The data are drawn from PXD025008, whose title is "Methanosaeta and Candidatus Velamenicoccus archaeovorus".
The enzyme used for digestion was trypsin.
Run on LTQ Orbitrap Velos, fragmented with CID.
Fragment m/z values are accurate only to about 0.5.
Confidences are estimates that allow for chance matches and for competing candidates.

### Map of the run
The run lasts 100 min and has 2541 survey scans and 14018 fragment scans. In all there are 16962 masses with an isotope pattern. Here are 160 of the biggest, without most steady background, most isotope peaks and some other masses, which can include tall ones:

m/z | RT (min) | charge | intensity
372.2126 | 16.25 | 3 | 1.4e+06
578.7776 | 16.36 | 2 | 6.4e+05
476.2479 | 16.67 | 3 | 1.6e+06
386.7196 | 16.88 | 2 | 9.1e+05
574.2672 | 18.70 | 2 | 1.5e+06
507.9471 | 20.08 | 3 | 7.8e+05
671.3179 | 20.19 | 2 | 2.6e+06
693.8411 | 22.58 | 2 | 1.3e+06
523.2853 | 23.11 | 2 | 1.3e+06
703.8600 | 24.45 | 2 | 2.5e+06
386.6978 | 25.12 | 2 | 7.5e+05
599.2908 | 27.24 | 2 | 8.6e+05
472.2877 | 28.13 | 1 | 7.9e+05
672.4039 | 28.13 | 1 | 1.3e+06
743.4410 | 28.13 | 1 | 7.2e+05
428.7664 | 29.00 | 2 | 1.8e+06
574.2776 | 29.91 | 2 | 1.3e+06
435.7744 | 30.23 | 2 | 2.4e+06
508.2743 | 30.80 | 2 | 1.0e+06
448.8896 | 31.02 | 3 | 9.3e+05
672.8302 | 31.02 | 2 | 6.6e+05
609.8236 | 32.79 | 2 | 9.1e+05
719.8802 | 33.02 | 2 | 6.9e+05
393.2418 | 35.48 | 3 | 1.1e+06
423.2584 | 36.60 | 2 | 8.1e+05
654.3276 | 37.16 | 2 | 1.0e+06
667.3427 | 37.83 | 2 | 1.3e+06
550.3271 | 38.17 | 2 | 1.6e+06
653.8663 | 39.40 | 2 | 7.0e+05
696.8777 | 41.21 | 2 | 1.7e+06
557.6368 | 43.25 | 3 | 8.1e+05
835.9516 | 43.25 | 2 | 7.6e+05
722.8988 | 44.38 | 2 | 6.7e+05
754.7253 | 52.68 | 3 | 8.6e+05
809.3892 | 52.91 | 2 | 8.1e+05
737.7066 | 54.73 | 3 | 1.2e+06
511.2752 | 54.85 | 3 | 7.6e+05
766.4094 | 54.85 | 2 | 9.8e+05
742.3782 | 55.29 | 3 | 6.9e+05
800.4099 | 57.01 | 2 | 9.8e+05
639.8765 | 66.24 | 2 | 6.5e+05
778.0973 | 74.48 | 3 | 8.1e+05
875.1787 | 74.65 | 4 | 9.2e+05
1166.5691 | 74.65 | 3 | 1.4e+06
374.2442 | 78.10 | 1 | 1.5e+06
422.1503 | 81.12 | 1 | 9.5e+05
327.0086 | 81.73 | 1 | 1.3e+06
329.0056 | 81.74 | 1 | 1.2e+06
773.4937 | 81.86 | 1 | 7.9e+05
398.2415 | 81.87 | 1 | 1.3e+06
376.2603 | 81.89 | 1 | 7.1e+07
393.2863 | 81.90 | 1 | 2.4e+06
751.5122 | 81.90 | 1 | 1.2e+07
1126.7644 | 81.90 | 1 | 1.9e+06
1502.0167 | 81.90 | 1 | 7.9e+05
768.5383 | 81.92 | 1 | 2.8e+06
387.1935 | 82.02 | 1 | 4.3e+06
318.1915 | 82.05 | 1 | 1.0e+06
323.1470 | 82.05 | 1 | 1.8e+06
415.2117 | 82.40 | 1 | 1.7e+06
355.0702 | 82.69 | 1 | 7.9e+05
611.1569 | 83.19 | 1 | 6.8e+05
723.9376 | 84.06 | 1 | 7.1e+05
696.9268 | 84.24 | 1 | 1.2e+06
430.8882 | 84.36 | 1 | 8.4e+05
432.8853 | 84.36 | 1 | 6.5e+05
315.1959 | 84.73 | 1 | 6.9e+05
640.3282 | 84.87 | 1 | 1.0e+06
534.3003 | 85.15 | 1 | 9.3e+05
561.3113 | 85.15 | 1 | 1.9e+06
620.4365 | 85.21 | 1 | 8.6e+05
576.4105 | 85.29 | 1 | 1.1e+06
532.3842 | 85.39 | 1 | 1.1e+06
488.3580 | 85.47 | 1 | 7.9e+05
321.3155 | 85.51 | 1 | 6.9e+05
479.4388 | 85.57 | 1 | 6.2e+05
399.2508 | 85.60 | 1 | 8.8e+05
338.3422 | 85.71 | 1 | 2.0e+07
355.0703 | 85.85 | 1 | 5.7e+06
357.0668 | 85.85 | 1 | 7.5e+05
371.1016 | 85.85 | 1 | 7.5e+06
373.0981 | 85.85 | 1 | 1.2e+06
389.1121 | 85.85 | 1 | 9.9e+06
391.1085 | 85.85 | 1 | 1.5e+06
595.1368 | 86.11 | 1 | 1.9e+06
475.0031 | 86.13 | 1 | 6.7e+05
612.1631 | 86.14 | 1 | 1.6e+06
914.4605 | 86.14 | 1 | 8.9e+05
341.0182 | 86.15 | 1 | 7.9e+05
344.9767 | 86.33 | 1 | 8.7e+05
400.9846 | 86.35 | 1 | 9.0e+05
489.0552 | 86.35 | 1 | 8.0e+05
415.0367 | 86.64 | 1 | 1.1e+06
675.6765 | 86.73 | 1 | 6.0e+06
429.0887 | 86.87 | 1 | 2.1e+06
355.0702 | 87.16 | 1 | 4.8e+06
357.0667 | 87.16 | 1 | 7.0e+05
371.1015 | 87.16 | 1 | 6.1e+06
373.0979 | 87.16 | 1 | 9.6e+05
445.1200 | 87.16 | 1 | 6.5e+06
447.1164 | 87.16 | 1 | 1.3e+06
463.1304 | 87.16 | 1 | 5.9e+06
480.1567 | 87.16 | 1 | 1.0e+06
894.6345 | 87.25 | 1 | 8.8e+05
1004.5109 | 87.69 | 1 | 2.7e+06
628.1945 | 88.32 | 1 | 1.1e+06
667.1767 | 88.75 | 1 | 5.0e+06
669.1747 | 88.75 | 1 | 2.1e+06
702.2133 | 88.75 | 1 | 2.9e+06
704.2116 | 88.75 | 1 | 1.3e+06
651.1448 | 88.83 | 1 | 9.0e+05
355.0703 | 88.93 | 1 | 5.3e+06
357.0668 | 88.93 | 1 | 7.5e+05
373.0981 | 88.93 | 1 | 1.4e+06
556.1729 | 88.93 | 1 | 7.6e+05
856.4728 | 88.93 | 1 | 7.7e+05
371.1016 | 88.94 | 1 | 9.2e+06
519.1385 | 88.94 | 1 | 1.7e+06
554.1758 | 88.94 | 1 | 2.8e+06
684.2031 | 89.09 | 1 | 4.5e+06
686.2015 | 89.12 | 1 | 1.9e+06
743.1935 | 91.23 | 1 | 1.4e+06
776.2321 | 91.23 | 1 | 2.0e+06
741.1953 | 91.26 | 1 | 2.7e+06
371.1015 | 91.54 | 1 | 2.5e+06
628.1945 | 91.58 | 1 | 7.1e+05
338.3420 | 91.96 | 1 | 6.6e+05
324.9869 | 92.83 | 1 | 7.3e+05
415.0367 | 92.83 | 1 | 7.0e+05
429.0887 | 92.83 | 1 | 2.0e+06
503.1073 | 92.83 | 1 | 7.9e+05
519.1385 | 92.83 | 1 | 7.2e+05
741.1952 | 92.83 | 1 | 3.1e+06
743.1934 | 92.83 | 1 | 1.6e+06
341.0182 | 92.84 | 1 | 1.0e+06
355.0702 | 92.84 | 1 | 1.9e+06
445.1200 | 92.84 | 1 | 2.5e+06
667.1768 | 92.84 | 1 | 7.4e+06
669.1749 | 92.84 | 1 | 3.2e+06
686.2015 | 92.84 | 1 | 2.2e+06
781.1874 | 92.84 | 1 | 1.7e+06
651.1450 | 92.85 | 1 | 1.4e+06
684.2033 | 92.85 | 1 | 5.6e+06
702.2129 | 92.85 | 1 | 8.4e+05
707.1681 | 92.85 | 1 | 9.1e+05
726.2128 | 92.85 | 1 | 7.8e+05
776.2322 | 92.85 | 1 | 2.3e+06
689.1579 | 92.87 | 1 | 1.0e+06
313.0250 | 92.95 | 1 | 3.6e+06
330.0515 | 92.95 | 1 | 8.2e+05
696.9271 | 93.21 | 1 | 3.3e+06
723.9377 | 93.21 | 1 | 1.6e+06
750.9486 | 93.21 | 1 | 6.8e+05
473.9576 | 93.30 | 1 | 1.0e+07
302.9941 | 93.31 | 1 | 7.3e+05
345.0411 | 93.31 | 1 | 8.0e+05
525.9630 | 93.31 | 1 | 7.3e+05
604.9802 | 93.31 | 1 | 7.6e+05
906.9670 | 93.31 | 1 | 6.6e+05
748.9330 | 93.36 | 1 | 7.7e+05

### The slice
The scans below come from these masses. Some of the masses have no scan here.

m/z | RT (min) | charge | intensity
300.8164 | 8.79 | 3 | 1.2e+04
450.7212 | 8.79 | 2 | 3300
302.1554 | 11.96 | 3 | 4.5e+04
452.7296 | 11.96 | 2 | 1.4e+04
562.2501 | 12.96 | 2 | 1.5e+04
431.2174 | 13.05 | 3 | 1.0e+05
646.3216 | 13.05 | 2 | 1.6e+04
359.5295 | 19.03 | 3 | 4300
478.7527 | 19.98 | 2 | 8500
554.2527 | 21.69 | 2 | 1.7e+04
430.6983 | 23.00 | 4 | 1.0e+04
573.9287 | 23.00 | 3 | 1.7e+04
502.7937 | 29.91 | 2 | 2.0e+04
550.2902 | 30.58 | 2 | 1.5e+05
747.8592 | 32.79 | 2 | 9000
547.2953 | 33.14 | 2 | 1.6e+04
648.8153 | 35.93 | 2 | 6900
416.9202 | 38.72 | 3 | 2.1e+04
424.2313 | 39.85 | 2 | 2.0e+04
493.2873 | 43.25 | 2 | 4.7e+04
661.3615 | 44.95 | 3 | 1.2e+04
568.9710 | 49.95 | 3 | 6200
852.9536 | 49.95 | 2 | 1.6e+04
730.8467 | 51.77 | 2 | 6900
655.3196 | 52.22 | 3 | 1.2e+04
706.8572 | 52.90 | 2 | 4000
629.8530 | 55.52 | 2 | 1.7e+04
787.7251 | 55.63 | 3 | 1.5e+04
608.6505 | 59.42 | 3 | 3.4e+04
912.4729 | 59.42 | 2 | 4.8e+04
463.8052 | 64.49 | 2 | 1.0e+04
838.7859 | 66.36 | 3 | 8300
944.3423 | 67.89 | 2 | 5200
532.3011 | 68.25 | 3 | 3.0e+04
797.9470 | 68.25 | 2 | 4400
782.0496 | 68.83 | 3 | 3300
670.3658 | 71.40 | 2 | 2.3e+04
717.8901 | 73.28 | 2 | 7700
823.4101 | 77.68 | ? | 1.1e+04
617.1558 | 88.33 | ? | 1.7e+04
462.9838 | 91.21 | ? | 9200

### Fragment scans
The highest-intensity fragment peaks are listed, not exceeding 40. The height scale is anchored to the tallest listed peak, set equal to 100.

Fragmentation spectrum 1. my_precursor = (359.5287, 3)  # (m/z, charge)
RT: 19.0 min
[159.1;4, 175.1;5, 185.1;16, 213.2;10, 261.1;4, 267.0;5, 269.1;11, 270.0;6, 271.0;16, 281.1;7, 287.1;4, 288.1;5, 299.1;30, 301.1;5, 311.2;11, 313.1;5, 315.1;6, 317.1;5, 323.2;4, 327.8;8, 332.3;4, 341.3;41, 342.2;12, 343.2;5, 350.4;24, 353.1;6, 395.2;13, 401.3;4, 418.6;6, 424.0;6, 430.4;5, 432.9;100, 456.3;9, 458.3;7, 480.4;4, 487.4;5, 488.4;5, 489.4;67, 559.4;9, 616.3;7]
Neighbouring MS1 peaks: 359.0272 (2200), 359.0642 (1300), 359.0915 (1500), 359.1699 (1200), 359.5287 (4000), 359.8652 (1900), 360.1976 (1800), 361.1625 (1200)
Annotated peaks: {"175.1": "y1 +R", "395.2": "y3 +GY", "311.2": "y5(2+) +PE", "432.9": "y7(2+) +KD", "489.4": "y8(2+) +L", "213.2": "b2 +VL", "341.3": "b3 +K", "456.3": "b4 +D", "185.1": "a2"}
Proposed sequence: VLKDPEGYR
Estimated confidence: highly likely

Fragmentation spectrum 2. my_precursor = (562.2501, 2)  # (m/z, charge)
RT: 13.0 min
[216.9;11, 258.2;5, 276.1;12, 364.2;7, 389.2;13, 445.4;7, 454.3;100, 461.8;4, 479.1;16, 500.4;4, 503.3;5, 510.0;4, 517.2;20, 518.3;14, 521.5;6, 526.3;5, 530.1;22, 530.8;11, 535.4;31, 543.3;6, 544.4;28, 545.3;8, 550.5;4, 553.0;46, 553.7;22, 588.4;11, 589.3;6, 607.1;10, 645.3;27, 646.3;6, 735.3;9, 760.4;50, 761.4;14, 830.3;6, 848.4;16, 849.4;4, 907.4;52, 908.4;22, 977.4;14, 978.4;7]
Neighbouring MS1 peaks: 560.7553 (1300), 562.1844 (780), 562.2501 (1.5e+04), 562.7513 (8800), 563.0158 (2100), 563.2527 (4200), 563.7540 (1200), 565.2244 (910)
Annotated peaks: {"276.1": "y2 +EK", "389.2": "y3 +I", "517.2": "y4 +Q", "588.4": "y5 +A", "645.3": "y6 +G", "760.4": "y7 +D", "907.4": "y8 +M[Oxidation]", "454.3": "y8(2+)", "216.9": "b2 +SE", "364.2": "b3 +M[Oxidation]", "479.1": "b4 +D", "607.1": "b6 +GA", "735.3": "b7 +Q", "848.4": "b8 +I", "977.4": "b9 +E", "258.2": "y2-18", "500.4": "y4-17", "445.4": "y8-18(2+)", "830.3": "b8-18", "553.0": "prec-18(2+)", "646.3": "y6 13C", "761.4": "y7 13C", "849.4": "b8 13C", "908.4": "y8 13C", "978.4": "b9 13C"}
Proposed sequence: SEM[Oxidation]DGAQIEK
Estimated confidence: almost certain

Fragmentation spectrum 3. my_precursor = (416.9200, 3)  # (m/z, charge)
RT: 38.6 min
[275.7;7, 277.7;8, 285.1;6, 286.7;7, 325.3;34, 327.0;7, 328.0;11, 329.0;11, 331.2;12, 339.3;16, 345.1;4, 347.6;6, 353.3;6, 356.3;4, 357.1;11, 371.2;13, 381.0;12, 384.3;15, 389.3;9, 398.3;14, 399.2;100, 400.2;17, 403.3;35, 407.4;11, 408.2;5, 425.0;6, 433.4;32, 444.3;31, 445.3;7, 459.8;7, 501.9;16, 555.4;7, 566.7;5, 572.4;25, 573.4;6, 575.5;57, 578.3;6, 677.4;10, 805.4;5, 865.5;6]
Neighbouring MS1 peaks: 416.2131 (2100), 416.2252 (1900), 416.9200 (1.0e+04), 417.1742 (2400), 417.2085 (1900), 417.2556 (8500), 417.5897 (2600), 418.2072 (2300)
Annotated peaks: {"572.4": "y6", "286.7": "y6(2+)", "865.5": "y9 +PPV", "433.4": "y9(2+)", "501.9": "y10(2+) +H", "575.5": "y11(2+) +F", "384.3": "b3 +VFH", "578.3": "b5 +PP", "677.4": "b6 +V", "339.3": "b6(2+)", "371.2": "y4-17", "555.4": "y6-17", "356.3": "a3", "573.4": "y6 13C"}
Proposed sequence: VFHPPVAIVAKA
Estimated confidence: more likely than not

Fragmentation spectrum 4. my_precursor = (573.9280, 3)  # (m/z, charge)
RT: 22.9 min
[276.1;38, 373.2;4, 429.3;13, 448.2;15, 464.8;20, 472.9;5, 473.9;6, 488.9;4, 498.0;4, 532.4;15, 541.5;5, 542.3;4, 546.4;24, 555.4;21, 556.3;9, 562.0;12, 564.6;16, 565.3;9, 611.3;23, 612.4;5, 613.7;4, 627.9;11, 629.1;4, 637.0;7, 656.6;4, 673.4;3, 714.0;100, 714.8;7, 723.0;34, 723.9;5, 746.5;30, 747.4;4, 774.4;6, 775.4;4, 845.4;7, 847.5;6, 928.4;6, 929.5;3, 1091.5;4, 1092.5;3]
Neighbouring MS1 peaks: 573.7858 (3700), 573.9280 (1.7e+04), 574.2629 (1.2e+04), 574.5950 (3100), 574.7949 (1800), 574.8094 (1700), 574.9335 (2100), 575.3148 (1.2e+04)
Annotated peaks: {"276.1": "y2 +TR", "448.2": "y4 +GD", "611.3": "y5 +Y", "774.4": "y6 +Y", "845.4": "y7 +A", "746.5": "y13(2+)", "473.9": "b9(2+)", "555.4": "b10(2+) +Y", "637.0": "b11(2+) +Y", "723.0": "b13(2+) +GD", "429.3": "b8-18(2+)", "928.4": "b9-18", "464.8": "b9-18(2+)", "1091.5": "b10-18", "546.4": "b10-18(2+)", "627.9": "b11-18(2+)", "714.0": "b13-18(2+)", "612.4": "y5 13C", "775.4": "y6 13C", "929.5": "b9-18 13C", "1092.5": "b10-18 13C"}
Proposed sequence: EVSGHHVEAYYGDTR
Estimated confidence: almost certain

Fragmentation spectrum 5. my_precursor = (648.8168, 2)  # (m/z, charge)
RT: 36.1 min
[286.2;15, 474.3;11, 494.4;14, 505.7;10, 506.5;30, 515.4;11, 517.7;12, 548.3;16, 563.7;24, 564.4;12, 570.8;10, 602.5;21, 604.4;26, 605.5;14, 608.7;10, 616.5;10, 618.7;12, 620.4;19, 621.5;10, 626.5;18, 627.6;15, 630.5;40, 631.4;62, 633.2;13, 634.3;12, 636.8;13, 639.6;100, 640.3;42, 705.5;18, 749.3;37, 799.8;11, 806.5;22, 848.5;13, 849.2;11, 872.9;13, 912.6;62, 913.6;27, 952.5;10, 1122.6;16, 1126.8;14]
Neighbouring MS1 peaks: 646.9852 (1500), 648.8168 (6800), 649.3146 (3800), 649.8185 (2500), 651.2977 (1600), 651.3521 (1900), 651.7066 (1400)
Annotated peaks: {"474.3": "y4", "602.5": "y5 +Q", "749.3": "y6 +M[Oxidation]", "912.6": "y7 +Y", "506.5": "y8(2+) +V", "1126.8": "y9 +D", "620.4": "y10(2+) +L", "286.2": "b3 +GLD", "548.3": "b5 +VY", "952.5": "b8 +M[Oxidation]QE", "1122.6": "b10 +AV", "806.5": "b7-17", "639.6": "prec-18(2+)", "913.6": "y7 13C"}
Proposed sequence: GLDVYM[Oxidation]QEAVR
Estimated confidence: almost certain

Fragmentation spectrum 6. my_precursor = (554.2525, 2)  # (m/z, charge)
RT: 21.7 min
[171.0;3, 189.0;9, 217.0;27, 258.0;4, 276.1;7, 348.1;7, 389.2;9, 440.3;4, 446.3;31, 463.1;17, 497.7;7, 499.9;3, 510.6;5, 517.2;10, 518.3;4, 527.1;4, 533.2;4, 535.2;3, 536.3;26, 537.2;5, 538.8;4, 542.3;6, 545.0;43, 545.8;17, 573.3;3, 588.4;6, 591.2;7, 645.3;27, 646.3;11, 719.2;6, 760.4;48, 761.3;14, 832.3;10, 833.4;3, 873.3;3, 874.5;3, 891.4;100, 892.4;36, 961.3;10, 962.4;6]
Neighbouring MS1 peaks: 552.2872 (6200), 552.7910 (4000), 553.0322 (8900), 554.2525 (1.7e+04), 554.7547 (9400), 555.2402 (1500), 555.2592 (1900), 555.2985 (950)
Compared with scan 2, this peptide measures about 16.00 Da lighter. Shared peaks include that scan's b2, y2, y3, y4, y5, y6 and y7. Moved by the same mass: that scan's b3 to 348.1, b4 to 463.1, b6 to 591.2, b7 to 719.2, b8 to 832.3.
Annotated peaks: {"276.1": "y2 +EK", "389.2": "y3 +I", "517.2": "y4 +Q", "588.4": "y5 +A", "645.3": "y6 +G", "760.4": "y7 +D", "891.4": "y8 +M", "446.3": "y8(2+)", "217.0": "b2 +SE", "348.1": "b3 +M", "463.1": "b4 +D", "591.2": "b6 +GA", "719.2": "b7 +Q", "832.3": "b8 +I", "961.3": "b9 +E", "258.0": "y2-18", "873.3": "y8-18", "573.3": "b6-18", "189.0": "a2", "545.0": "prec-18(2+)", "518.3": "y4 13C", "646.3": "y6 13C", "761.3": "y7 13C", "833.4": "b8 13C", "892.4": "y8 13C", "962.4": "b9 13C"}
Proposed sequence: SEMDGAQIEK
Estimated confidence: almost certain

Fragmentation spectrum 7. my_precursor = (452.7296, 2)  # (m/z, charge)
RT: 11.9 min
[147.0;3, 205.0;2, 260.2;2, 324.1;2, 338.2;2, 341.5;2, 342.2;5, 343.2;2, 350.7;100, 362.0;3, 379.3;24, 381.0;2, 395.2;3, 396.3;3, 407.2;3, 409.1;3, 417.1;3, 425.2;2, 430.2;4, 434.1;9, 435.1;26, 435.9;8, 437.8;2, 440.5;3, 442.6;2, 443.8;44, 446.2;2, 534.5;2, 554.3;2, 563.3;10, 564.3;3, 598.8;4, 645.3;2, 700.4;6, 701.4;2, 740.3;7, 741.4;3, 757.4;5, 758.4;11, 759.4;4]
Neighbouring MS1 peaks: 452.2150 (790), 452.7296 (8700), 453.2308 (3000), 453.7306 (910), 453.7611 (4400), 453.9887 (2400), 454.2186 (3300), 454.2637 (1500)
Annotated peaks: {"147.0": "y1 +K", "260.2": "y2 +I", "563.3": "y5 +DST", "700.4": "y6 +H", "350.7": "y6(2+)", "757.4": "y7 +G", "379.3": "y7(2+)", "342.2": "b3 +FGH", "645.3": "b6 +DST", "758.4": "b7 +I", "430.2": "y4-18", "324.1": "b3-18", "443.8": "prec-18(2+)", "564.3": "y5 13C", "701.4": "y6 13C", "759.4": "b7 13C"}
Proposed sequence: FGHDSTIK
Estimated confidence: highly likely

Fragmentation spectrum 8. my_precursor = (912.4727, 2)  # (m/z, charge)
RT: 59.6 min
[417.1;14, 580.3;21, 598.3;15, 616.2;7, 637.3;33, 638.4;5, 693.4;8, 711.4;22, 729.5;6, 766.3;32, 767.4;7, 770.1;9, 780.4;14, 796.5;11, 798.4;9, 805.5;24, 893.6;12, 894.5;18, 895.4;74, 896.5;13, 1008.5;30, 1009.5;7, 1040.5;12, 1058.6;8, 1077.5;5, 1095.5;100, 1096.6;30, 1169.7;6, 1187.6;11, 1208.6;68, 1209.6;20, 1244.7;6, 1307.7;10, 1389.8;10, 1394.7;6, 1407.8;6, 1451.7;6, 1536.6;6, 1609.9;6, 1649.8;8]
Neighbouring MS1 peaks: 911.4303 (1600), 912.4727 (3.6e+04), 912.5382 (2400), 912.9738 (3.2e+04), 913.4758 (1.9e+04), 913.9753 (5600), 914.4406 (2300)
Annotated peaks: {"417.1": "y3 +ELR", "580.3": "y4 +Y", "637.3": "y5 +G", "766.3": "y6 +E", "895.4": "y7 +E", "1008.5": "y8 +L", "1095.5": "y9 +S", "1208.6": "y10 +L", "1307.7": "y11 +V", "1394.7": "y12 +S", "1451.7": "y13 +G", "770.1": "y14(2+) +S", "1609.9": "y15 +A", "805.5": "y15(2+)", "616.2": "b7", "729.5": "b8 +L", "1058.6": "b11 +SLE", "1187.6": "b12 +E", "1244.7": "b13 +G", "1407.8": "b14 +Y", "1536.6": "b15 +E", "1649.8": "b16 +L", "1077.5": "y9-18", "796.5": "y15-18(2+)", "598.3": "b7-18", "711.4": "b8-18", "798.4": "b9-18", "1040.5": "b11-18", "1169.7": "b12-18", "1389.8": "b14-18", "638.4": "y5 13C", "767.4": "y6 13C", "896.5": "y7 13C", "1009.5": "y8 13C", "1096.6": "y9 13C", "1209.6": "y10 13C"}
Proposed sequence: TIASGSVLSLEEGYELR
Estimated confidence: almost certain

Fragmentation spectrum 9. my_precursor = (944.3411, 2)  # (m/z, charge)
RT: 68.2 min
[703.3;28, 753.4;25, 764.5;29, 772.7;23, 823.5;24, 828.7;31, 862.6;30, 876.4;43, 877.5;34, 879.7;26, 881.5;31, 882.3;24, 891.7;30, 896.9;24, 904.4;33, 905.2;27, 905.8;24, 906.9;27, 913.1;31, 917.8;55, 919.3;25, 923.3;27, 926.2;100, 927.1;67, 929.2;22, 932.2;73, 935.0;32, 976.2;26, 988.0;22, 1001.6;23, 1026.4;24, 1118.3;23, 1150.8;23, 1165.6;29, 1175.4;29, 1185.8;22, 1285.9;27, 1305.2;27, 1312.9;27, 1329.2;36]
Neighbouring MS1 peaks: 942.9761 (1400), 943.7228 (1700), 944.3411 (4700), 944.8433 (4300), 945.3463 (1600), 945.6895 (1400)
Annotated peaks: no ion series assigned
Proposed sequence: no peptide assigned

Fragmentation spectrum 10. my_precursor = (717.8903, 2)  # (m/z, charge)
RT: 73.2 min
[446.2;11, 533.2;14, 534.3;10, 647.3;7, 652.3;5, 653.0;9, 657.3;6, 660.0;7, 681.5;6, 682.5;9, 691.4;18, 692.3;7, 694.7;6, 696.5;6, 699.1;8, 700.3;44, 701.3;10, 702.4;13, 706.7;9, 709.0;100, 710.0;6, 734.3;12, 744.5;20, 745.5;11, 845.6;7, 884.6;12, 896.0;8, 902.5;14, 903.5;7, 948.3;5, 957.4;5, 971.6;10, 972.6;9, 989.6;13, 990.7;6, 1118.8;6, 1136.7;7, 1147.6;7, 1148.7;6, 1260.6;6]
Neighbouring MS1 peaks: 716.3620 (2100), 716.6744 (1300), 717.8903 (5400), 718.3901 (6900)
Annotated peaks: {"744.5": "y6", "845.6": "y7 +T", "902.5": "y8 +G", "989.6": "y9 +S", "1136.7": "y10 +F", "446.2": "b4", "533.2": "b5 +S", "691.4": "b7 +GT", "1147.6": "b11", "1260.6": "b12 +L", "971.6": "y9-18", "1118.8": "y10-18", "709.0": "prec-18(2+)", "692.3": "b7 13C", "745.5": "y6 13C", "903.5": "y8 13C", "990.7": "y9 13C", "1148.7": "b11 13C"}
Proposed sequence: [Acetyl]-AGQFSGTPIFVLR
Estimated confidence: almost certain

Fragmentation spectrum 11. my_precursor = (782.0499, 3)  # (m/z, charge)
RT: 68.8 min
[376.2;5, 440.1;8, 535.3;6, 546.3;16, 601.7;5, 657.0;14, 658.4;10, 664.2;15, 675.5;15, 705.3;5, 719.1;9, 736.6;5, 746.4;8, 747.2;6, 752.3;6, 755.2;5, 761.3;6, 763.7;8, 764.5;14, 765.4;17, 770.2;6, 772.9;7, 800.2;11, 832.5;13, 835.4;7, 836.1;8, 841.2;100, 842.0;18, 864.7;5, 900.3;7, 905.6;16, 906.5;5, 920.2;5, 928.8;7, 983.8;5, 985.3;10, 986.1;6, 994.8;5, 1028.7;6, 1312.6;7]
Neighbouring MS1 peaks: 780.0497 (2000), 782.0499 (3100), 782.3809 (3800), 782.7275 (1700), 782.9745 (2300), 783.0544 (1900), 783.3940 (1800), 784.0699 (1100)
Annotated peaks: {"376.2": "y3 +SNR", "546.3": "y5 +GI", "746.4": "y7 +AE", "719.1": "y15(2+)", "841.2": "y17(2+) +PF", "905.6": "y18(2+) +E", "535.3": "b4", "664.2": "b5 +E", "761.3": "b6 +P", "764.5": "b14(2+)", "800.2": "b15(2+) +A", "835.4": "b16(2+) +A", "900.3": "b17(2+) +E", "928.8": "b18(2+) +G", "985.3": "b19(2+) +I", "1028.7": "b20(2+) +S", "658.4": "y6-17 or y19(3+)", "675.5": "y6 or y14(2+)"}
Proposed sequence: [Gln->pyro-Glu]-QIFYEPFSPVHAAGAAEGISNR
Estimated confidence: almost certain

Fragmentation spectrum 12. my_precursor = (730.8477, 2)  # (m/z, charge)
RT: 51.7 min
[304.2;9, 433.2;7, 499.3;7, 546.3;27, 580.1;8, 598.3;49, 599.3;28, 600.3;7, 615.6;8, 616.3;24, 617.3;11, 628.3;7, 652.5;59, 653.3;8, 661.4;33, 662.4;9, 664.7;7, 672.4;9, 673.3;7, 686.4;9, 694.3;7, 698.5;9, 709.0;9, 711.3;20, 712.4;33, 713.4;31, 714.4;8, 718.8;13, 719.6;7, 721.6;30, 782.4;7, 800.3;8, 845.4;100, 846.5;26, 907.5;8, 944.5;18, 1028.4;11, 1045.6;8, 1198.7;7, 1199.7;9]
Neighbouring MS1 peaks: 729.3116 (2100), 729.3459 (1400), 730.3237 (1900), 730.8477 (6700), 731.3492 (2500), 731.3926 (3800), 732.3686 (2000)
Annotated peaks: {"304.2": "y2 +ER", "433.2": "y3 +E", "546.3": "y4 +L", "661.4": "y5 +D", "845.4": "y7 +IA", "944.5": "y8 +V", "616.3": "b6", "800.3": "b8 +IA", "1028.4": "b10 +DL", "499.3": "b5-18", "598.3": "b6-18", "711.3": "b7-18", "712.4": "b7-17", "782.4": "b8-18", "617.3": "b6 13C", "662.4": "y5 13C", "846.5": "y7 13C"}
Proposed sequence: EADSNVIADLEER
Estimated confidence: almost certain

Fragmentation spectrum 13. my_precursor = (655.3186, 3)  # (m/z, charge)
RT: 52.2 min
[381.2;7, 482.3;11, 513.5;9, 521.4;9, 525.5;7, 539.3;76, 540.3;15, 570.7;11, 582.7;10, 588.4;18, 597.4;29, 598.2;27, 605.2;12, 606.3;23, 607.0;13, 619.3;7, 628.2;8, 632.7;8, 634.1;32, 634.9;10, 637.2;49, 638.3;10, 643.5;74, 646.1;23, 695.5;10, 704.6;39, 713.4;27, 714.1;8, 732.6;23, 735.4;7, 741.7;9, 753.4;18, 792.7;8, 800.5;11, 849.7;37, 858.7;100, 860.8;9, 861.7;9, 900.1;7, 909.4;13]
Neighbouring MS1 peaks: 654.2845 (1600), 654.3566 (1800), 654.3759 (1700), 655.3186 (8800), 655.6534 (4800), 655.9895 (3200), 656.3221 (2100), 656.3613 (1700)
Annotated peaks: {"381.2": "y3 +SM[Oxidation]K", "482.3": "y4 +T", "539.3": "y5 +G", "753.4": "y7 +TL", "582.7": "y12(2+)", "858.7": "y16(2+)", "800.5": "b6", "513.5": "b9(2+) +PGA", "570.7": "b10(2+) +D", "606.3": "b11(2+) +A", "713.4": "b13(2+) +TL", "792.7": "b15(2+) +GT", "735.4": "y7-18", "900.1": "y17-18(2+)", "597.4": "b11-18(2+)", "704.6": "b13-18(2+)", "909.4": "b17(2+) or y17(2+)", "540.3": "y5 13C"}
Proposed sequence: FTFEKFPGADATLGTSM[Oxidation]K
Estimated confidence: almost certain

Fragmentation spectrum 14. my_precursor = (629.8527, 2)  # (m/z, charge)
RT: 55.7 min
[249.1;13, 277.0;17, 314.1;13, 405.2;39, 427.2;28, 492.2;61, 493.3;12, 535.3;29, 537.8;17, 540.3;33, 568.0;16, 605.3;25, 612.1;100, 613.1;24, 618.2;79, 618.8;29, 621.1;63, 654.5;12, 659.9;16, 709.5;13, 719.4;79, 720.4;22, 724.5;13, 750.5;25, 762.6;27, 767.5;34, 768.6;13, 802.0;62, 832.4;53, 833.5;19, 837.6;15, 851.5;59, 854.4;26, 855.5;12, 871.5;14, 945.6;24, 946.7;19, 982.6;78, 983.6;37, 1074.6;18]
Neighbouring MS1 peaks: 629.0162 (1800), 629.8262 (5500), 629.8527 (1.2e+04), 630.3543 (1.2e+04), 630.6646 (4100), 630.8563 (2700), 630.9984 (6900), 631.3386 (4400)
Annotated peaks: {"405.2": "y3 +TER", "492.2": "y4 +S", "605.3": "y5 +L", "719.4": "y6 +N", "832.4": "y7 +L", "945.6": "y8 +I", "1074.6": "y9 +E", "537.8": "y9(2+)", "314.1": "b3 +ALE", "427.2": "b4 +I", "540.3": "b5 +L", "654.5": "b6 +N", "767.5": "b7 +L", "854.4": "b8 +S", "750.5": "b7-17", "621.1": "prec-18(2+)", "493.3": "y4 13C", "720.4": "y6 13C", "768.6": "b7 13C", "833.5": "y7 13C", "855.5": "b8 13C"}
Proposed sequence: ALEILNLSTER
Estimated confidence: almost certain

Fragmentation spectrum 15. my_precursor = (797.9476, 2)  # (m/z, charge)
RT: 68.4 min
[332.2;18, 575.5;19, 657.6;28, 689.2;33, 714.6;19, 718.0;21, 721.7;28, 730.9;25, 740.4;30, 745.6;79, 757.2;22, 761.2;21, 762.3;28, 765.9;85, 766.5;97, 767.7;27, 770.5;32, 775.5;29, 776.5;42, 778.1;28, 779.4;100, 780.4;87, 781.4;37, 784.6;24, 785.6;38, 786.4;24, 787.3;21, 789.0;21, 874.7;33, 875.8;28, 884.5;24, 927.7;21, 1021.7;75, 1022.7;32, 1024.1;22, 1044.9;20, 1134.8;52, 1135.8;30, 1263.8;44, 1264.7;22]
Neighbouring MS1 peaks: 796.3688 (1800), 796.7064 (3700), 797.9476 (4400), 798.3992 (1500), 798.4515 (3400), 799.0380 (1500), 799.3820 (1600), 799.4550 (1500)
Annotated peaks: {"745.6": "y6", "874.7": "y7 +E", "1021.7": "y8 +F", "1134.8": "y9 +L", "1263.8": "y10 +E", "689.2": "y11(2+) +L", "332.2": "b3 +M[Oxidation]AL", "789.0": "prec-18(2+)", "1022.7": "y8 13C", "1135.8": "y9 13C", "1264.7": "y10 13C"}
Proposed sequence: M[Oxidation]ALELFEPFIIKK
Estimated confidence: almost certain

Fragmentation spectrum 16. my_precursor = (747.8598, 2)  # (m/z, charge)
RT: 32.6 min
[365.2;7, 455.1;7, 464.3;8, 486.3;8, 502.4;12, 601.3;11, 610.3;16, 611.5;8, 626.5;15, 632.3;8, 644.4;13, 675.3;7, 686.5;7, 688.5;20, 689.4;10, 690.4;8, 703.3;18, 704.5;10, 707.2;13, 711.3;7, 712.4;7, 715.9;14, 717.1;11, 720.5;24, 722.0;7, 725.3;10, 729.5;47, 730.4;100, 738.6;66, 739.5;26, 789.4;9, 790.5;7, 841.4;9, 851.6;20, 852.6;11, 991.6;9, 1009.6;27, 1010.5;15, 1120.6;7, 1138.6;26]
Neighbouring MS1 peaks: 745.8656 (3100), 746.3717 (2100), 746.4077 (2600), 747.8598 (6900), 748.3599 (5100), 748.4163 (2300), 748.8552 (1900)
Annotated peaks: {"502.4": "y5", "601.3": "y6 +V", "688.5": "y7 +S", "851.6": "y8 +Y", "1009.6": "y10 +GT", "1138.6": "y11 +E", "712.4": "y14(2+) +GDI", "486.3": "b5", "644.4": "b7 +GT", "991.6": "y10-18", "1120.6": "y11-18", "789.4": "b8-18", "626.5": "y12(2+) or b7-18", "738.6": "prec-18(2+)", "689.4": "y7 13C", "852.6": "y8 13C", "1010.5": "y10 13C"}
Proposed sequence: AGDIEGTYSVNAAAR
Estimated confidence: highly likely

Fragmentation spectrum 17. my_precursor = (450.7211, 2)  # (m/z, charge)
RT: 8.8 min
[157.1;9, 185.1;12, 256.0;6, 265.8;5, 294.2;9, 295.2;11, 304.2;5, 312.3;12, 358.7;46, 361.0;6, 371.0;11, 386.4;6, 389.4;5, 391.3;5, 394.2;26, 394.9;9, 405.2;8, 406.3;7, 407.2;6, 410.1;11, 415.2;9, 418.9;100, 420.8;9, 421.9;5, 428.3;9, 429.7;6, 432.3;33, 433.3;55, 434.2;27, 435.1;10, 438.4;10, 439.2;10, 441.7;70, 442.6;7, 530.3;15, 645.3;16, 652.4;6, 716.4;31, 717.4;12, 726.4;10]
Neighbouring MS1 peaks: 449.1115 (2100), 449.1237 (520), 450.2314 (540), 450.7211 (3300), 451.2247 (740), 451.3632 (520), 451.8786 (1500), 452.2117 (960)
Annotated peaks: {"312.3": "y2 +HR", "530.3": "y4 +M[Oxidation]A", "265.8": "y4(2+)", "645.3": "y5 +D", "716.4": "y6 +A", "358.7": "y6(2+)", "394.2": "y7(2+) +A", "185.1": "b2 +LA", "726.4": "b7", "294.2": "y2-18", "295.2": "y2-17", "157.1": "a2 or y1-18", "441.7": "prec-18(2+)", "717.4": "y6 13C"}
Proposed sequence: LAADM[Oxidation]AHR
Estimated confidence: almost certain

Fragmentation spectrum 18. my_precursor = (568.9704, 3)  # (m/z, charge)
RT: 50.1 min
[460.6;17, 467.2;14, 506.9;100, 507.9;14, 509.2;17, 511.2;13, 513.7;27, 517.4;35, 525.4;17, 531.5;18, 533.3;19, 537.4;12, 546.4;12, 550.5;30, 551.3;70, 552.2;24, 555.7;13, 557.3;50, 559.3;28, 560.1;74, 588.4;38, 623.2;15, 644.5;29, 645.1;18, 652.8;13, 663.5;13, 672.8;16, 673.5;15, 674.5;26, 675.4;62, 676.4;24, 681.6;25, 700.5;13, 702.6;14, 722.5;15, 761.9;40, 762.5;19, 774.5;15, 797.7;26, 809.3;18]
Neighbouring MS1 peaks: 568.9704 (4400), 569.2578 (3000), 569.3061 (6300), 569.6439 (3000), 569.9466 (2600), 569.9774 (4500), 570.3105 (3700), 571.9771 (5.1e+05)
Annotated peaks: {"460.6": "y4", "531.5": "y5 +A", "588.4": "y6 +G", "675.4": "y7 +S", "774.5": "y8 +V", "517.4": "b6", "722.5": "b16(2+)", "506.9": "b11-18(2+)", "676.4": "y7 13C"}
Proposed sequence: TGEGTALSLTVSGAVVDK
Estimated confidence: highly likely

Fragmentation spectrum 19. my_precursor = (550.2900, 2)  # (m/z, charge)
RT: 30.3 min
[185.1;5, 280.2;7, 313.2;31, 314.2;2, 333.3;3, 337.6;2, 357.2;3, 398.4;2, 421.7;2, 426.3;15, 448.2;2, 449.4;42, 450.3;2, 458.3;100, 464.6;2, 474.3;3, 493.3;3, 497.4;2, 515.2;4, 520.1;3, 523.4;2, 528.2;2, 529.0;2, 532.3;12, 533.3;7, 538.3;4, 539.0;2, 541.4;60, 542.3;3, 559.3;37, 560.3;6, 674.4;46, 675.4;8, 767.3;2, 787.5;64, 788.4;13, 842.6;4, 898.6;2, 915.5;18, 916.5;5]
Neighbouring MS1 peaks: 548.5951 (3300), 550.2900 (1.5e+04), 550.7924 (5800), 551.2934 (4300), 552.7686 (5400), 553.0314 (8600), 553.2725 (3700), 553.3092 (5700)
Annotated peaks: {"333.3": "y3 +SAR", "559.3": "y5 +PE", "280.2": "y5(2+)", "674.4": "y6 +D", "787.5": "y7 +I", "915.5": "y8 +Q", "458.3": "y8(2+)", "185.1": "b2 +AI", "313.2": "b3 +Q", "426.3": "b4 +I", "449.4": "y8-18(2+)", "560.3": "y5 13C", "675.4": "y6 13C", "788.4": "y7 13C", "916.5": "y8 13C"}
Proposed sequence: AIQIDPESAR
Estimated confidence: almost certain

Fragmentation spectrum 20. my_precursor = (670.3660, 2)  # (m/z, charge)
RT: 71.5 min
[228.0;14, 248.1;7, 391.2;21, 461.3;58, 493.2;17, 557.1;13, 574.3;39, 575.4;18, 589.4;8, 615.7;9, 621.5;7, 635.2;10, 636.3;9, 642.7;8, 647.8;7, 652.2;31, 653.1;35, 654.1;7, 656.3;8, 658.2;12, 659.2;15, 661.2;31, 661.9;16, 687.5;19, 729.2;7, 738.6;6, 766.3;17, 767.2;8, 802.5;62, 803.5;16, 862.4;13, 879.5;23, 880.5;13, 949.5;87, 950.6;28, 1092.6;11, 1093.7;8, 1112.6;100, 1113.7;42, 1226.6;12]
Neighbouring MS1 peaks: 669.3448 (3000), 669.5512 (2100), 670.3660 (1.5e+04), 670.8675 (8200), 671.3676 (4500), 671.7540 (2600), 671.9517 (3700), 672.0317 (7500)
Annotated peaks: no ion series assigned
Proposed sequence: unassigned

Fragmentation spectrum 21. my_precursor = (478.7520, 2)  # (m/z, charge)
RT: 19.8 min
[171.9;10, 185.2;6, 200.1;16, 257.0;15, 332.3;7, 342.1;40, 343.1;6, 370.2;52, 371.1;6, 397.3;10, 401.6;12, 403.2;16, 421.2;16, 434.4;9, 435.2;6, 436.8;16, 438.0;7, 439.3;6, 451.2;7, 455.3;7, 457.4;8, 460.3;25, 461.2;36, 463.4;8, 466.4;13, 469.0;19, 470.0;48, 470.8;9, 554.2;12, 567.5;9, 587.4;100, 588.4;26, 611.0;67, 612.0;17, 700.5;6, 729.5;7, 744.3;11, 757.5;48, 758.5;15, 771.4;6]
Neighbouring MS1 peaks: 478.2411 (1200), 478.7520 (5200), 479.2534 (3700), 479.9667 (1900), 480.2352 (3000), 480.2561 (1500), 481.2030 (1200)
Annotated peaks: no ion series assigned
Proposed sequence: none found

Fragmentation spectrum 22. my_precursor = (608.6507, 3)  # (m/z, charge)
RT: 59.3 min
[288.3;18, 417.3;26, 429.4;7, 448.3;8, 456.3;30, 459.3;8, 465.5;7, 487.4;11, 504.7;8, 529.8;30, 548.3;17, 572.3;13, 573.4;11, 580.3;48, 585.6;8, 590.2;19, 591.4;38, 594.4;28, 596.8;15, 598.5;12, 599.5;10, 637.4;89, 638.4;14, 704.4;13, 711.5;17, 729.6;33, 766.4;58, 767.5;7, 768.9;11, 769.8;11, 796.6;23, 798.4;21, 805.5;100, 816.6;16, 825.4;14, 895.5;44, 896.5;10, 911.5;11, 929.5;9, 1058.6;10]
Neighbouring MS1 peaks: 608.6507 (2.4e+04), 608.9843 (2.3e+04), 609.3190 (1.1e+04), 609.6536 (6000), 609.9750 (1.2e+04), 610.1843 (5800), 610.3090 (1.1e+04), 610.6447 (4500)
The same neutral mass as scan 8, in a different charge state and at about the same time. Recurring here: scan 8's b8, b11, y3, y4, y5, y6, y7 and y15(2+).
Annotated peaks: {"288.3": "y2 +LR", "417.3": "y3 +E", "580.3": "y4 +Y", "637.4": "y5 +G", "766.4": "y6 +E", "895.5": "y7 +E", "448.3": "y7(2+)", "504.7": "y8(2+) +L", "548.3": "y9(2+) +S", "805.5": "y15(2+)", "729.6": "b8", "929.5": "b10 +SL", "465.5": "b10(2+)", "1058.6": "b11 +E", "529.8": "b11(2+)", "594.4": "b12(2+) +E", "704.4": "b14(2+) +GY", "768.9": "b15(2+) +E", "825.4": "b16(2+) +L", "796.6": "y15-18(2+)", "711.5": "b8-18", "456.3": "b10-18(2+)", "585.6": "b12-18(2+)", "816.6": "b9 or b16-18(2+)", "638.4": "y5 13C", "767.5": "y6 13C", "896.5": "y7 13C"}
Proposed sequence: TIASGSVLSLEEGYELR
Estimated confidence: almost certain

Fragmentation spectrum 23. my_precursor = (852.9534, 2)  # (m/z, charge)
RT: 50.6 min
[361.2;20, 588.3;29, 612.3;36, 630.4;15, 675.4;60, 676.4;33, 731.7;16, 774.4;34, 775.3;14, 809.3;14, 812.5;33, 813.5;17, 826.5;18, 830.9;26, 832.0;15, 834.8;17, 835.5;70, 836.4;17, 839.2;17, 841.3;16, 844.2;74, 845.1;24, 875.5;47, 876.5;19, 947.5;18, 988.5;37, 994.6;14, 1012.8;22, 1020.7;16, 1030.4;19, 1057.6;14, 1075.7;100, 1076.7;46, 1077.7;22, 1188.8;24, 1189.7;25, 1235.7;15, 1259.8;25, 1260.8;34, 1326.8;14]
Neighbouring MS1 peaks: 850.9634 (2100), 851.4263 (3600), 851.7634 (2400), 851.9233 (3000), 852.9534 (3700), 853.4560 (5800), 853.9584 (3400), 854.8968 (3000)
The same neutral mass as scan 18, at another charge. Shared peaks include scan 18's y6, y7 and y8.
Annotated peaks: {"361.2": "y3 +VDK", "588.3": "y6 +GAV", "675.4": "y7 +S", "774.4": "y8 +V", "875.5": "y9 +T", "988.5": "y10 +L", "1075.7": "y11 +S", "1188.8": "y12 +L", "1259.8": "y13 +A", "630.4": "b7", "1030.4": "b11", "1057.6": "y11-18", "612.3": "b7-18", "812.5": "b9-18", "1326.8": "b15-18", "844.2": "prec-18(2+)", "676.4": "y7 13C", "775.3": "y8 13C", "813.5": "b9-18 13C", "876.5": "y9 13C", "1076.7": "y11 13C"}
Proposed sequence: TGEGTALSLTVSGAVVDK
Estimated confidence: almost certain

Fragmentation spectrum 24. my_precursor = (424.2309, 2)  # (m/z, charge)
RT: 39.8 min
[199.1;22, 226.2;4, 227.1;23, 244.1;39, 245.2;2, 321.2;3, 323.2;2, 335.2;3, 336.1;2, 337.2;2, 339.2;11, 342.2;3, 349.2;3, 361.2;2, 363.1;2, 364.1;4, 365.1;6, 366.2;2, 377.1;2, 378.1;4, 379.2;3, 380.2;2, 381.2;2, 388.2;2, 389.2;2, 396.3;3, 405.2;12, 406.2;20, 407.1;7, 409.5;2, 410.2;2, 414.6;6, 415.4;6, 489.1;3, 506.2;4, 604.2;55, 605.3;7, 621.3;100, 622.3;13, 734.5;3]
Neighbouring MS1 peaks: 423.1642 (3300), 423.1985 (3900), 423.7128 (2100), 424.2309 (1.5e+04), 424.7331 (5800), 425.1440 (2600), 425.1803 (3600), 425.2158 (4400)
Annotated peaks: {"244.1": "y2 +PK", "506.2": "y4 +FD", "621.3": "y5 +D", "734.5": "y6 +I", "227.1": "b2 +LI", "604.2": "b5 +DFD", "226.2": "y2-18", "199.1": "a2", "605.3": "b5 13C", "622.3": "y5 13C"}
Proposed sequence: LIDFDPK
Estimated confidence: almost certain

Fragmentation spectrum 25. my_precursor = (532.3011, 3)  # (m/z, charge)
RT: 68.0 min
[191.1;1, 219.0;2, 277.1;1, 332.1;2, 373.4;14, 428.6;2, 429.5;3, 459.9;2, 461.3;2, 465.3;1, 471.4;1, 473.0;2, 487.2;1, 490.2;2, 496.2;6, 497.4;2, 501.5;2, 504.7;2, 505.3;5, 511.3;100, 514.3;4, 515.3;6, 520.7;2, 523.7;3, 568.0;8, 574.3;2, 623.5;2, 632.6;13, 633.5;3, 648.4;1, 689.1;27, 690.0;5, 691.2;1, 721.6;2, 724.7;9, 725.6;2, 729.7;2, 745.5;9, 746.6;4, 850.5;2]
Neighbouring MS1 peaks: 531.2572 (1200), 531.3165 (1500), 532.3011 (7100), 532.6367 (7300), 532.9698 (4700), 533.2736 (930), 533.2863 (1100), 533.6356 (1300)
The same neutral mass as scan 15, in a different charge state and at about the same time. The peaks in common include scan 15's b3, y6 and y11(2+).
Annotated peaks: {"745.5": "y6", "373.4": "y6(2+)", "511.3": "y8(2+) +FE", "568.0": "y9(2+) +L", "632.6": "y10(2+) +E", "689.1": "y11(2+) +L", "724.7": "y12(2+) +A", "332.1": "b3 +M[Oxidation]AL", "461.3": "b4 +E", "574.3": "b5 +L", "850.5": "b7 +FE", "623.5": "y10-18(2+)", "746.6": "y6 13C"}
Proposed sequence: M[Oxidation]ALELFEPFIIKK
Estimated confidence: almost certain

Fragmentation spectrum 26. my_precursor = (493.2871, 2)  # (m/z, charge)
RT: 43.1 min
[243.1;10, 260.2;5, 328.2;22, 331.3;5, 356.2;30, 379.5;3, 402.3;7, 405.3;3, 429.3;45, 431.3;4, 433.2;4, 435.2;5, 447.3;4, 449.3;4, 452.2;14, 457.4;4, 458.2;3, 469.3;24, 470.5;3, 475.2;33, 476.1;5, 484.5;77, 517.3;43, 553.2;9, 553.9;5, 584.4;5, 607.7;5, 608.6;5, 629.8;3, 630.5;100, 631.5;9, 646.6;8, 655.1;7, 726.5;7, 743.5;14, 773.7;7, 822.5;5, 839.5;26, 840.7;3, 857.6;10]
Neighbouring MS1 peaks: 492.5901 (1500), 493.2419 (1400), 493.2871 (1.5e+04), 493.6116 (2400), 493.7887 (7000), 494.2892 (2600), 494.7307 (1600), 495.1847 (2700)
Annotated peaks: {"260.2": "y2 +IK", "331.3": "y3 +A", "402.3": "y4 +A", "517.3": "y5 +D", "630.5": "y6 +L", "743.5": "y7 +L", "857.6": "y8 +N", "429.3": "y8(2+)", "243.1": "b3 +GAN", "356.2": "b4 +L", "469.3": "b5 +L", "584.4": "b6 +D", "839.5": "b9 +AAI", "452.2": "b5-17", "822.5": "b9-17", "328.2": "a4", "484.5": "prec-18(2+)", "470.5": "b5 13C", "631.5": "y6 13C", "840.7": "b9 13C"}
Proposed sequence: GANLLDAAIK
Estimated confidence: almost certain

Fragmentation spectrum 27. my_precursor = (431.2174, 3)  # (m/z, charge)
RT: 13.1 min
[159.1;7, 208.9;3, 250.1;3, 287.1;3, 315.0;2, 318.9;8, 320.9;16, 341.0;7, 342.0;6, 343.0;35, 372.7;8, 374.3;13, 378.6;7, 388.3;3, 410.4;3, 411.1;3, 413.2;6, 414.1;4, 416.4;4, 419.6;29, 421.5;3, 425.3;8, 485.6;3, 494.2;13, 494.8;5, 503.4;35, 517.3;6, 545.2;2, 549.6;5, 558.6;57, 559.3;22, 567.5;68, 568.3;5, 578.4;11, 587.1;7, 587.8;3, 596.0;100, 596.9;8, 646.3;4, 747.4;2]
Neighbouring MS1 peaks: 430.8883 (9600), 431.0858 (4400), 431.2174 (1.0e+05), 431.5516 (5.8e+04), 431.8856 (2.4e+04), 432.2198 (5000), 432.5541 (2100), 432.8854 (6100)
Annotated peaks: {"517.3": "y4", "747.4": "y6 +TE", "374.3": "y6(2+)", "503.4": "y8(2+) +EE", "567.5": "y9(2+) +Q", "596.0": "y10(2+) +G", "159.1": "b2 +TG", "287.1": "b3 +Q", "416.4": "b4 +E", "545.2": "b5 +E", "494.2": "y8-18(2+)", "372.7": "y9-18(3+)"}
Proposed sequence: TGQEETEELKK
Estimated confidence: almost certain

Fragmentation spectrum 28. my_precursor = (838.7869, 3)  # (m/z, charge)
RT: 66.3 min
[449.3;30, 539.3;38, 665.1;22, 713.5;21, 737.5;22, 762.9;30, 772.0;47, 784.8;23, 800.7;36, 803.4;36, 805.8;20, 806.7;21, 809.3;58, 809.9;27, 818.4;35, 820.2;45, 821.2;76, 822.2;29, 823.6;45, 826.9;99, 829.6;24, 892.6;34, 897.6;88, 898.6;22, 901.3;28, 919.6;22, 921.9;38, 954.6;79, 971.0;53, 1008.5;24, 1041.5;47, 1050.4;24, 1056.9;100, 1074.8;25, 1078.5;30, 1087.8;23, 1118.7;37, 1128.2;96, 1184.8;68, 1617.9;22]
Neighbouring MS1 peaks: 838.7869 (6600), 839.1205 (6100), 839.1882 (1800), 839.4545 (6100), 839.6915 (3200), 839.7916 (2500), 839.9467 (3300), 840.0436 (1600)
Annotated peaks: {"800.7": "y7", "897.6": "y8 +P", "449.3": "y8(2+)", "954.6": "y9 +G", "1041.5": "y10 +S", "1087.8": "y21(2+)", "737.5": "b15(2+)", "1617.9": "b17 +SG", "809.3": "b17(2+)", "1128.2": "b23(2+)", "1184.8": "b24(2+) +I", "806.7": "y15-18(2+)", "1050.4": "y20-18(2+)", "772.0": "b16-18(2+)", "713.5": "y6 or b8", "892.6": "b19-18(2+) or y17-18(2+)", "901.3": "b19(2+) or y17(2+)", "898.6": "y8 13C"}
Proposed sequence: AAVVGDTVGDPFKDTSGPSLNILIK
Estimated confidence: highly likely

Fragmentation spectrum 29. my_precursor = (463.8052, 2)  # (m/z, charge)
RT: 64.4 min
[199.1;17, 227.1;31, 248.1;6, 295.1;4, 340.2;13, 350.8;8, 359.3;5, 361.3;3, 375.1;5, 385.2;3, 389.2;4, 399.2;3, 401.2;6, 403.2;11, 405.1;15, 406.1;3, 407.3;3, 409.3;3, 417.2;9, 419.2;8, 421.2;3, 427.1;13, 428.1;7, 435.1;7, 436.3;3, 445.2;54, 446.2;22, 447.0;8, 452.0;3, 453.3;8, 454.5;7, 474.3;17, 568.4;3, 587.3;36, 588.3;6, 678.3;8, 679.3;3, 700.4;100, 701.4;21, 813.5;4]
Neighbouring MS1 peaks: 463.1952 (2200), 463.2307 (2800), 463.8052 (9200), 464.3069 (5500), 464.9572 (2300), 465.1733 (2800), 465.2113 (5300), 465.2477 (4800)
Annotated peaks: {"359.3": "y3 +ALR", "474.3": "y4 +D", "587.3": "y5 +L", "700.4": "y6 +I", "350.8": "y6(2+)", "813.5": "y7 +L", "227.1": "b2 +IL", "340.2": "b3 +I", "453.3": "b4 +L", "568.4": "b5 +D", "199.1": "a2", "588.3": "y5 13C", "701.4": "y6 13C"}
Proposed sequence: ILILDALR
Estimated confidence: almost certain

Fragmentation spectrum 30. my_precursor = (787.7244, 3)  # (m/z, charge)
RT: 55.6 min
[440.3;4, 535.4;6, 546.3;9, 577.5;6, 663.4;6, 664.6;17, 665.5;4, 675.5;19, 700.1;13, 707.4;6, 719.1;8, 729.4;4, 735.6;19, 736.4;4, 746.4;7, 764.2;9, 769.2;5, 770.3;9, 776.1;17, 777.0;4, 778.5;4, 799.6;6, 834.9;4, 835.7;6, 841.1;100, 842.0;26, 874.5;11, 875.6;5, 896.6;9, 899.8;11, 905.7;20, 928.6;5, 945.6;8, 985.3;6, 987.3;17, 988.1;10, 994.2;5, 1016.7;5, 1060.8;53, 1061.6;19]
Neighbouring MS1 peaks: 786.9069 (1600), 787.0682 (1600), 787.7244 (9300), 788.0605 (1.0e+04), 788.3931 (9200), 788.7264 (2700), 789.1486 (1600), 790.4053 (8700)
Compared with scan 11, the neutral mass is about 17.02 Da heavier. Recurring here: that scan's y5, y7, y15(2+), y17(2+) and y18(2+). Moved by the same mass: scan 11's b6 to 778.5.
Annotated peaks: {"546.3": "y5", "746.4": "y7 +AE", "874.5": "y9 +GA", "945.6": "y10 +A", "577.5": "y12(2+) +HA", "719.1": "y15(2+) +SPV", "841.1": "y17(2+) +PF", "905.7": "y18(2+) +E", "987.3": "y19(2+) +Y", "1060.8": "y20(2+) +F", "778.5": "b6", "729.4": "y7-17", "896.6": "y18-18(2+)", "535.4": "b4-17", "663.4": "b5-18", "664.6": "b11-18(2+)", "735.6": "b13-18(2+)", "764.2": "b14-18(2+)", "834.9": "b16-18(2+)", "675.5": "y6 or y14(2+)", "875.6": "y9 13C"}
Proposed sequence: QIFYEPFSPVHAAGAAEGISNR
Estimated confidence: almost certain

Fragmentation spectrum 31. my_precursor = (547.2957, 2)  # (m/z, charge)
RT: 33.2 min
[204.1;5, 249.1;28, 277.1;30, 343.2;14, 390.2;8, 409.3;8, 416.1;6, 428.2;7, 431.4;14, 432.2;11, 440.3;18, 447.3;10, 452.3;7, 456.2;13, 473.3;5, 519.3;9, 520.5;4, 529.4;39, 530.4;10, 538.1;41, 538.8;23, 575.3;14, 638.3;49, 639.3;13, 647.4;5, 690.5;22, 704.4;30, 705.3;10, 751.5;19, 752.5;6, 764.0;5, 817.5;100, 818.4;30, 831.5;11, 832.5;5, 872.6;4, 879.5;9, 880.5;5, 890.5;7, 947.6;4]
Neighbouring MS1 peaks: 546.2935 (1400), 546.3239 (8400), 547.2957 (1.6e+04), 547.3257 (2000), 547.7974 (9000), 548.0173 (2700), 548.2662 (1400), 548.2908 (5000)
Annotated peaks: {"204.1": "y2 +GK", "447.3": "y5 +GSV", "575.3": "y6 +Q", "817.5": "y8 +LE", "409.3": "y8(2+)", "277.1": "b2 +YL", "519.3": "b4 +LE", "647.4": "b5 +Q", "890.5": "b8 +GSV", "947.6": "b9 +G", "872.6": "b8-18", "249.1": "a2", "390.2": "y4 or b3", "704.4": "b6 or y7", "538.1": "prec-18(2+)", "818.4": "y8 13C"}
Proposed sequence: YLLEQGSVGK
Estimated confidence: almost certain

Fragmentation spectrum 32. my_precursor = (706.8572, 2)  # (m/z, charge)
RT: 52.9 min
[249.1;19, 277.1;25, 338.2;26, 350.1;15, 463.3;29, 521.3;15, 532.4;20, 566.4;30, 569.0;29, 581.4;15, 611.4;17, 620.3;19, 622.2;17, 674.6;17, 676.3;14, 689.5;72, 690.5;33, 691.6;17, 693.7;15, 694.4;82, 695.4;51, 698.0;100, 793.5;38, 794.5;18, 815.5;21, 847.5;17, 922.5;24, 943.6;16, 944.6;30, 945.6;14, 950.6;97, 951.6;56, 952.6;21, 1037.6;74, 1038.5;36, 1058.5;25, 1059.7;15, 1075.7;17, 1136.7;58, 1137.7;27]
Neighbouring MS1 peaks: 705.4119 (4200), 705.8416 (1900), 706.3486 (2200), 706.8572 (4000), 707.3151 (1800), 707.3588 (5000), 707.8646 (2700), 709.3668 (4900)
Annotated peaks: {"338.2": "y2 +YR", "566.4": "y4 +Q[Deamidated]V", "694.4": "y5 +Q", "793.5": "y6 +V", "922.5": "y7 +E", "1037.6": "y8 +D", "1136.7": "y9 +V", "569.0": "y9(2+)", "277.1": "b2 +YL", "620.3": "b5 +VDE", "847.5": "b7 +VQ", "1075.7": "b9 +Q[Deamidated]V", "1058.5": "b9-17", "463.3": "a4", "698.0": "prec-18(2+)", "794.5": "y6 13C", "1038.5": "y8 13C", "1059.7": "b9-17 13C", "1137.7": "y9 13C"}
Proposed sequence: YLVDEVQQ[Deamidated]VYR
Estimated confidence: highly likely

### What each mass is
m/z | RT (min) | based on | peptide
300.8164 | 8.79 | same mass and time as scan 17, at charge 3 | LAADM[Oxidation]AHR
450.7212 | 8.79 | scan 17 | LAADM[Oxidation]AHR
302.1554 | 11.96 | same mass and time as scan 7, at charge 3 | FGHDSTIK
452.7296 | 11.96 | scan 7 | FGHDSTIK
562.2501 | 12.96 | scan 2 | SEM[Oxidation]DGAQIEK
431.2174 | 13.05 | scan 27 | TGQEETEELKK
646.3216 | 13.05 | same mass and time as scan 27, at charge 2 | TGQEETEELKK
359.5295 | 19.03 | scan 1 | VLKDPEGYR
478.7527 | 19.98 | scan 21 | unlabelled
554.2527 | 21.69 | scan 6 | SEMDGAQIEK
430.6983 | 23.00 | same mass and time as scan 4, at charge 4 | EVSGHHVEAYYGDTR
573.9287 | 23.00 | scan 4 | EVSGHHVEAYYGDTR
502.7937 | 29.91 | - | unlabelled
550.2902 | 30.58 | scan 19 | AIQIDPESAR
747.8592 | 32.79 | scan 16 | AGDIEGTYSVNAAAR
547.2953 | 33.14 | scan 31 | YLLEQGSVGK
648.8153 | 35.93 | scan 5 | GLDVYM[Oxidation]QEAVR
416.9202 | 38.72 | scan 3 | VFHPPVAIVAKA (uncertain)
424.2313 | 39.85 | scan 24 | LIDFDPK
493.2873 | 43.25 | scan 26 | GANLLDAAIK
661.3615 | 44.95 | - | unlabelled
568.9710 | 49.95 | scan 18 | TGEGTALSLTVSGAVVDK
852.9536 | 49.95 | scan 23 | TGEGTALSLTVSGAVVDK
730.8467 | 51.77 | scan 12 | EADSNVIADLEER
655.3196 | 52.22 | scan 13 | FTFEKFPGADATLGTSM[Oxidation]K
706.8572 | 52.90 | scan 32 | YLVDEVQQ[Deamidated]VYR
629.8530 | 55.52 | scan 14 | ALEILNLSTER
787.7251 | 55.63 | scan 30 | QIFYEPFSPVHAAGAAEGISNR
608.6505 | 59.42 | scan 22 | TIASGSVLSLEEGYELR
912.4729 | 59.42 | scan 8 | TIASGSVLSLEEGYELR
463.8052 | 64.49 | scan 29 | ILILDALR
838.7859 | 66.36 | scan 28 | AAVVGDTVGDPFKDTSGPSLNILIK
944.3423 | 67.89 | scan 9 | unlabelled
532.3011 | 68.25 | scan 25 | M[Oxidation]ALELFEPFIIKK
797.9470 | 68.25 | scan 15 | M[Oxidation]ALELFEPFIIKK
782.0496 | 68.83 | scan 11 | [Gln->pyro-Glu]-QIFYEPFSPVHAAGAAEGISNR
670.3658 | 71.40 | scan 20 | unlabelled
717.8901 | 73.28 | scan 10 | [Acetyl]-AGQFSGTPIFVLR
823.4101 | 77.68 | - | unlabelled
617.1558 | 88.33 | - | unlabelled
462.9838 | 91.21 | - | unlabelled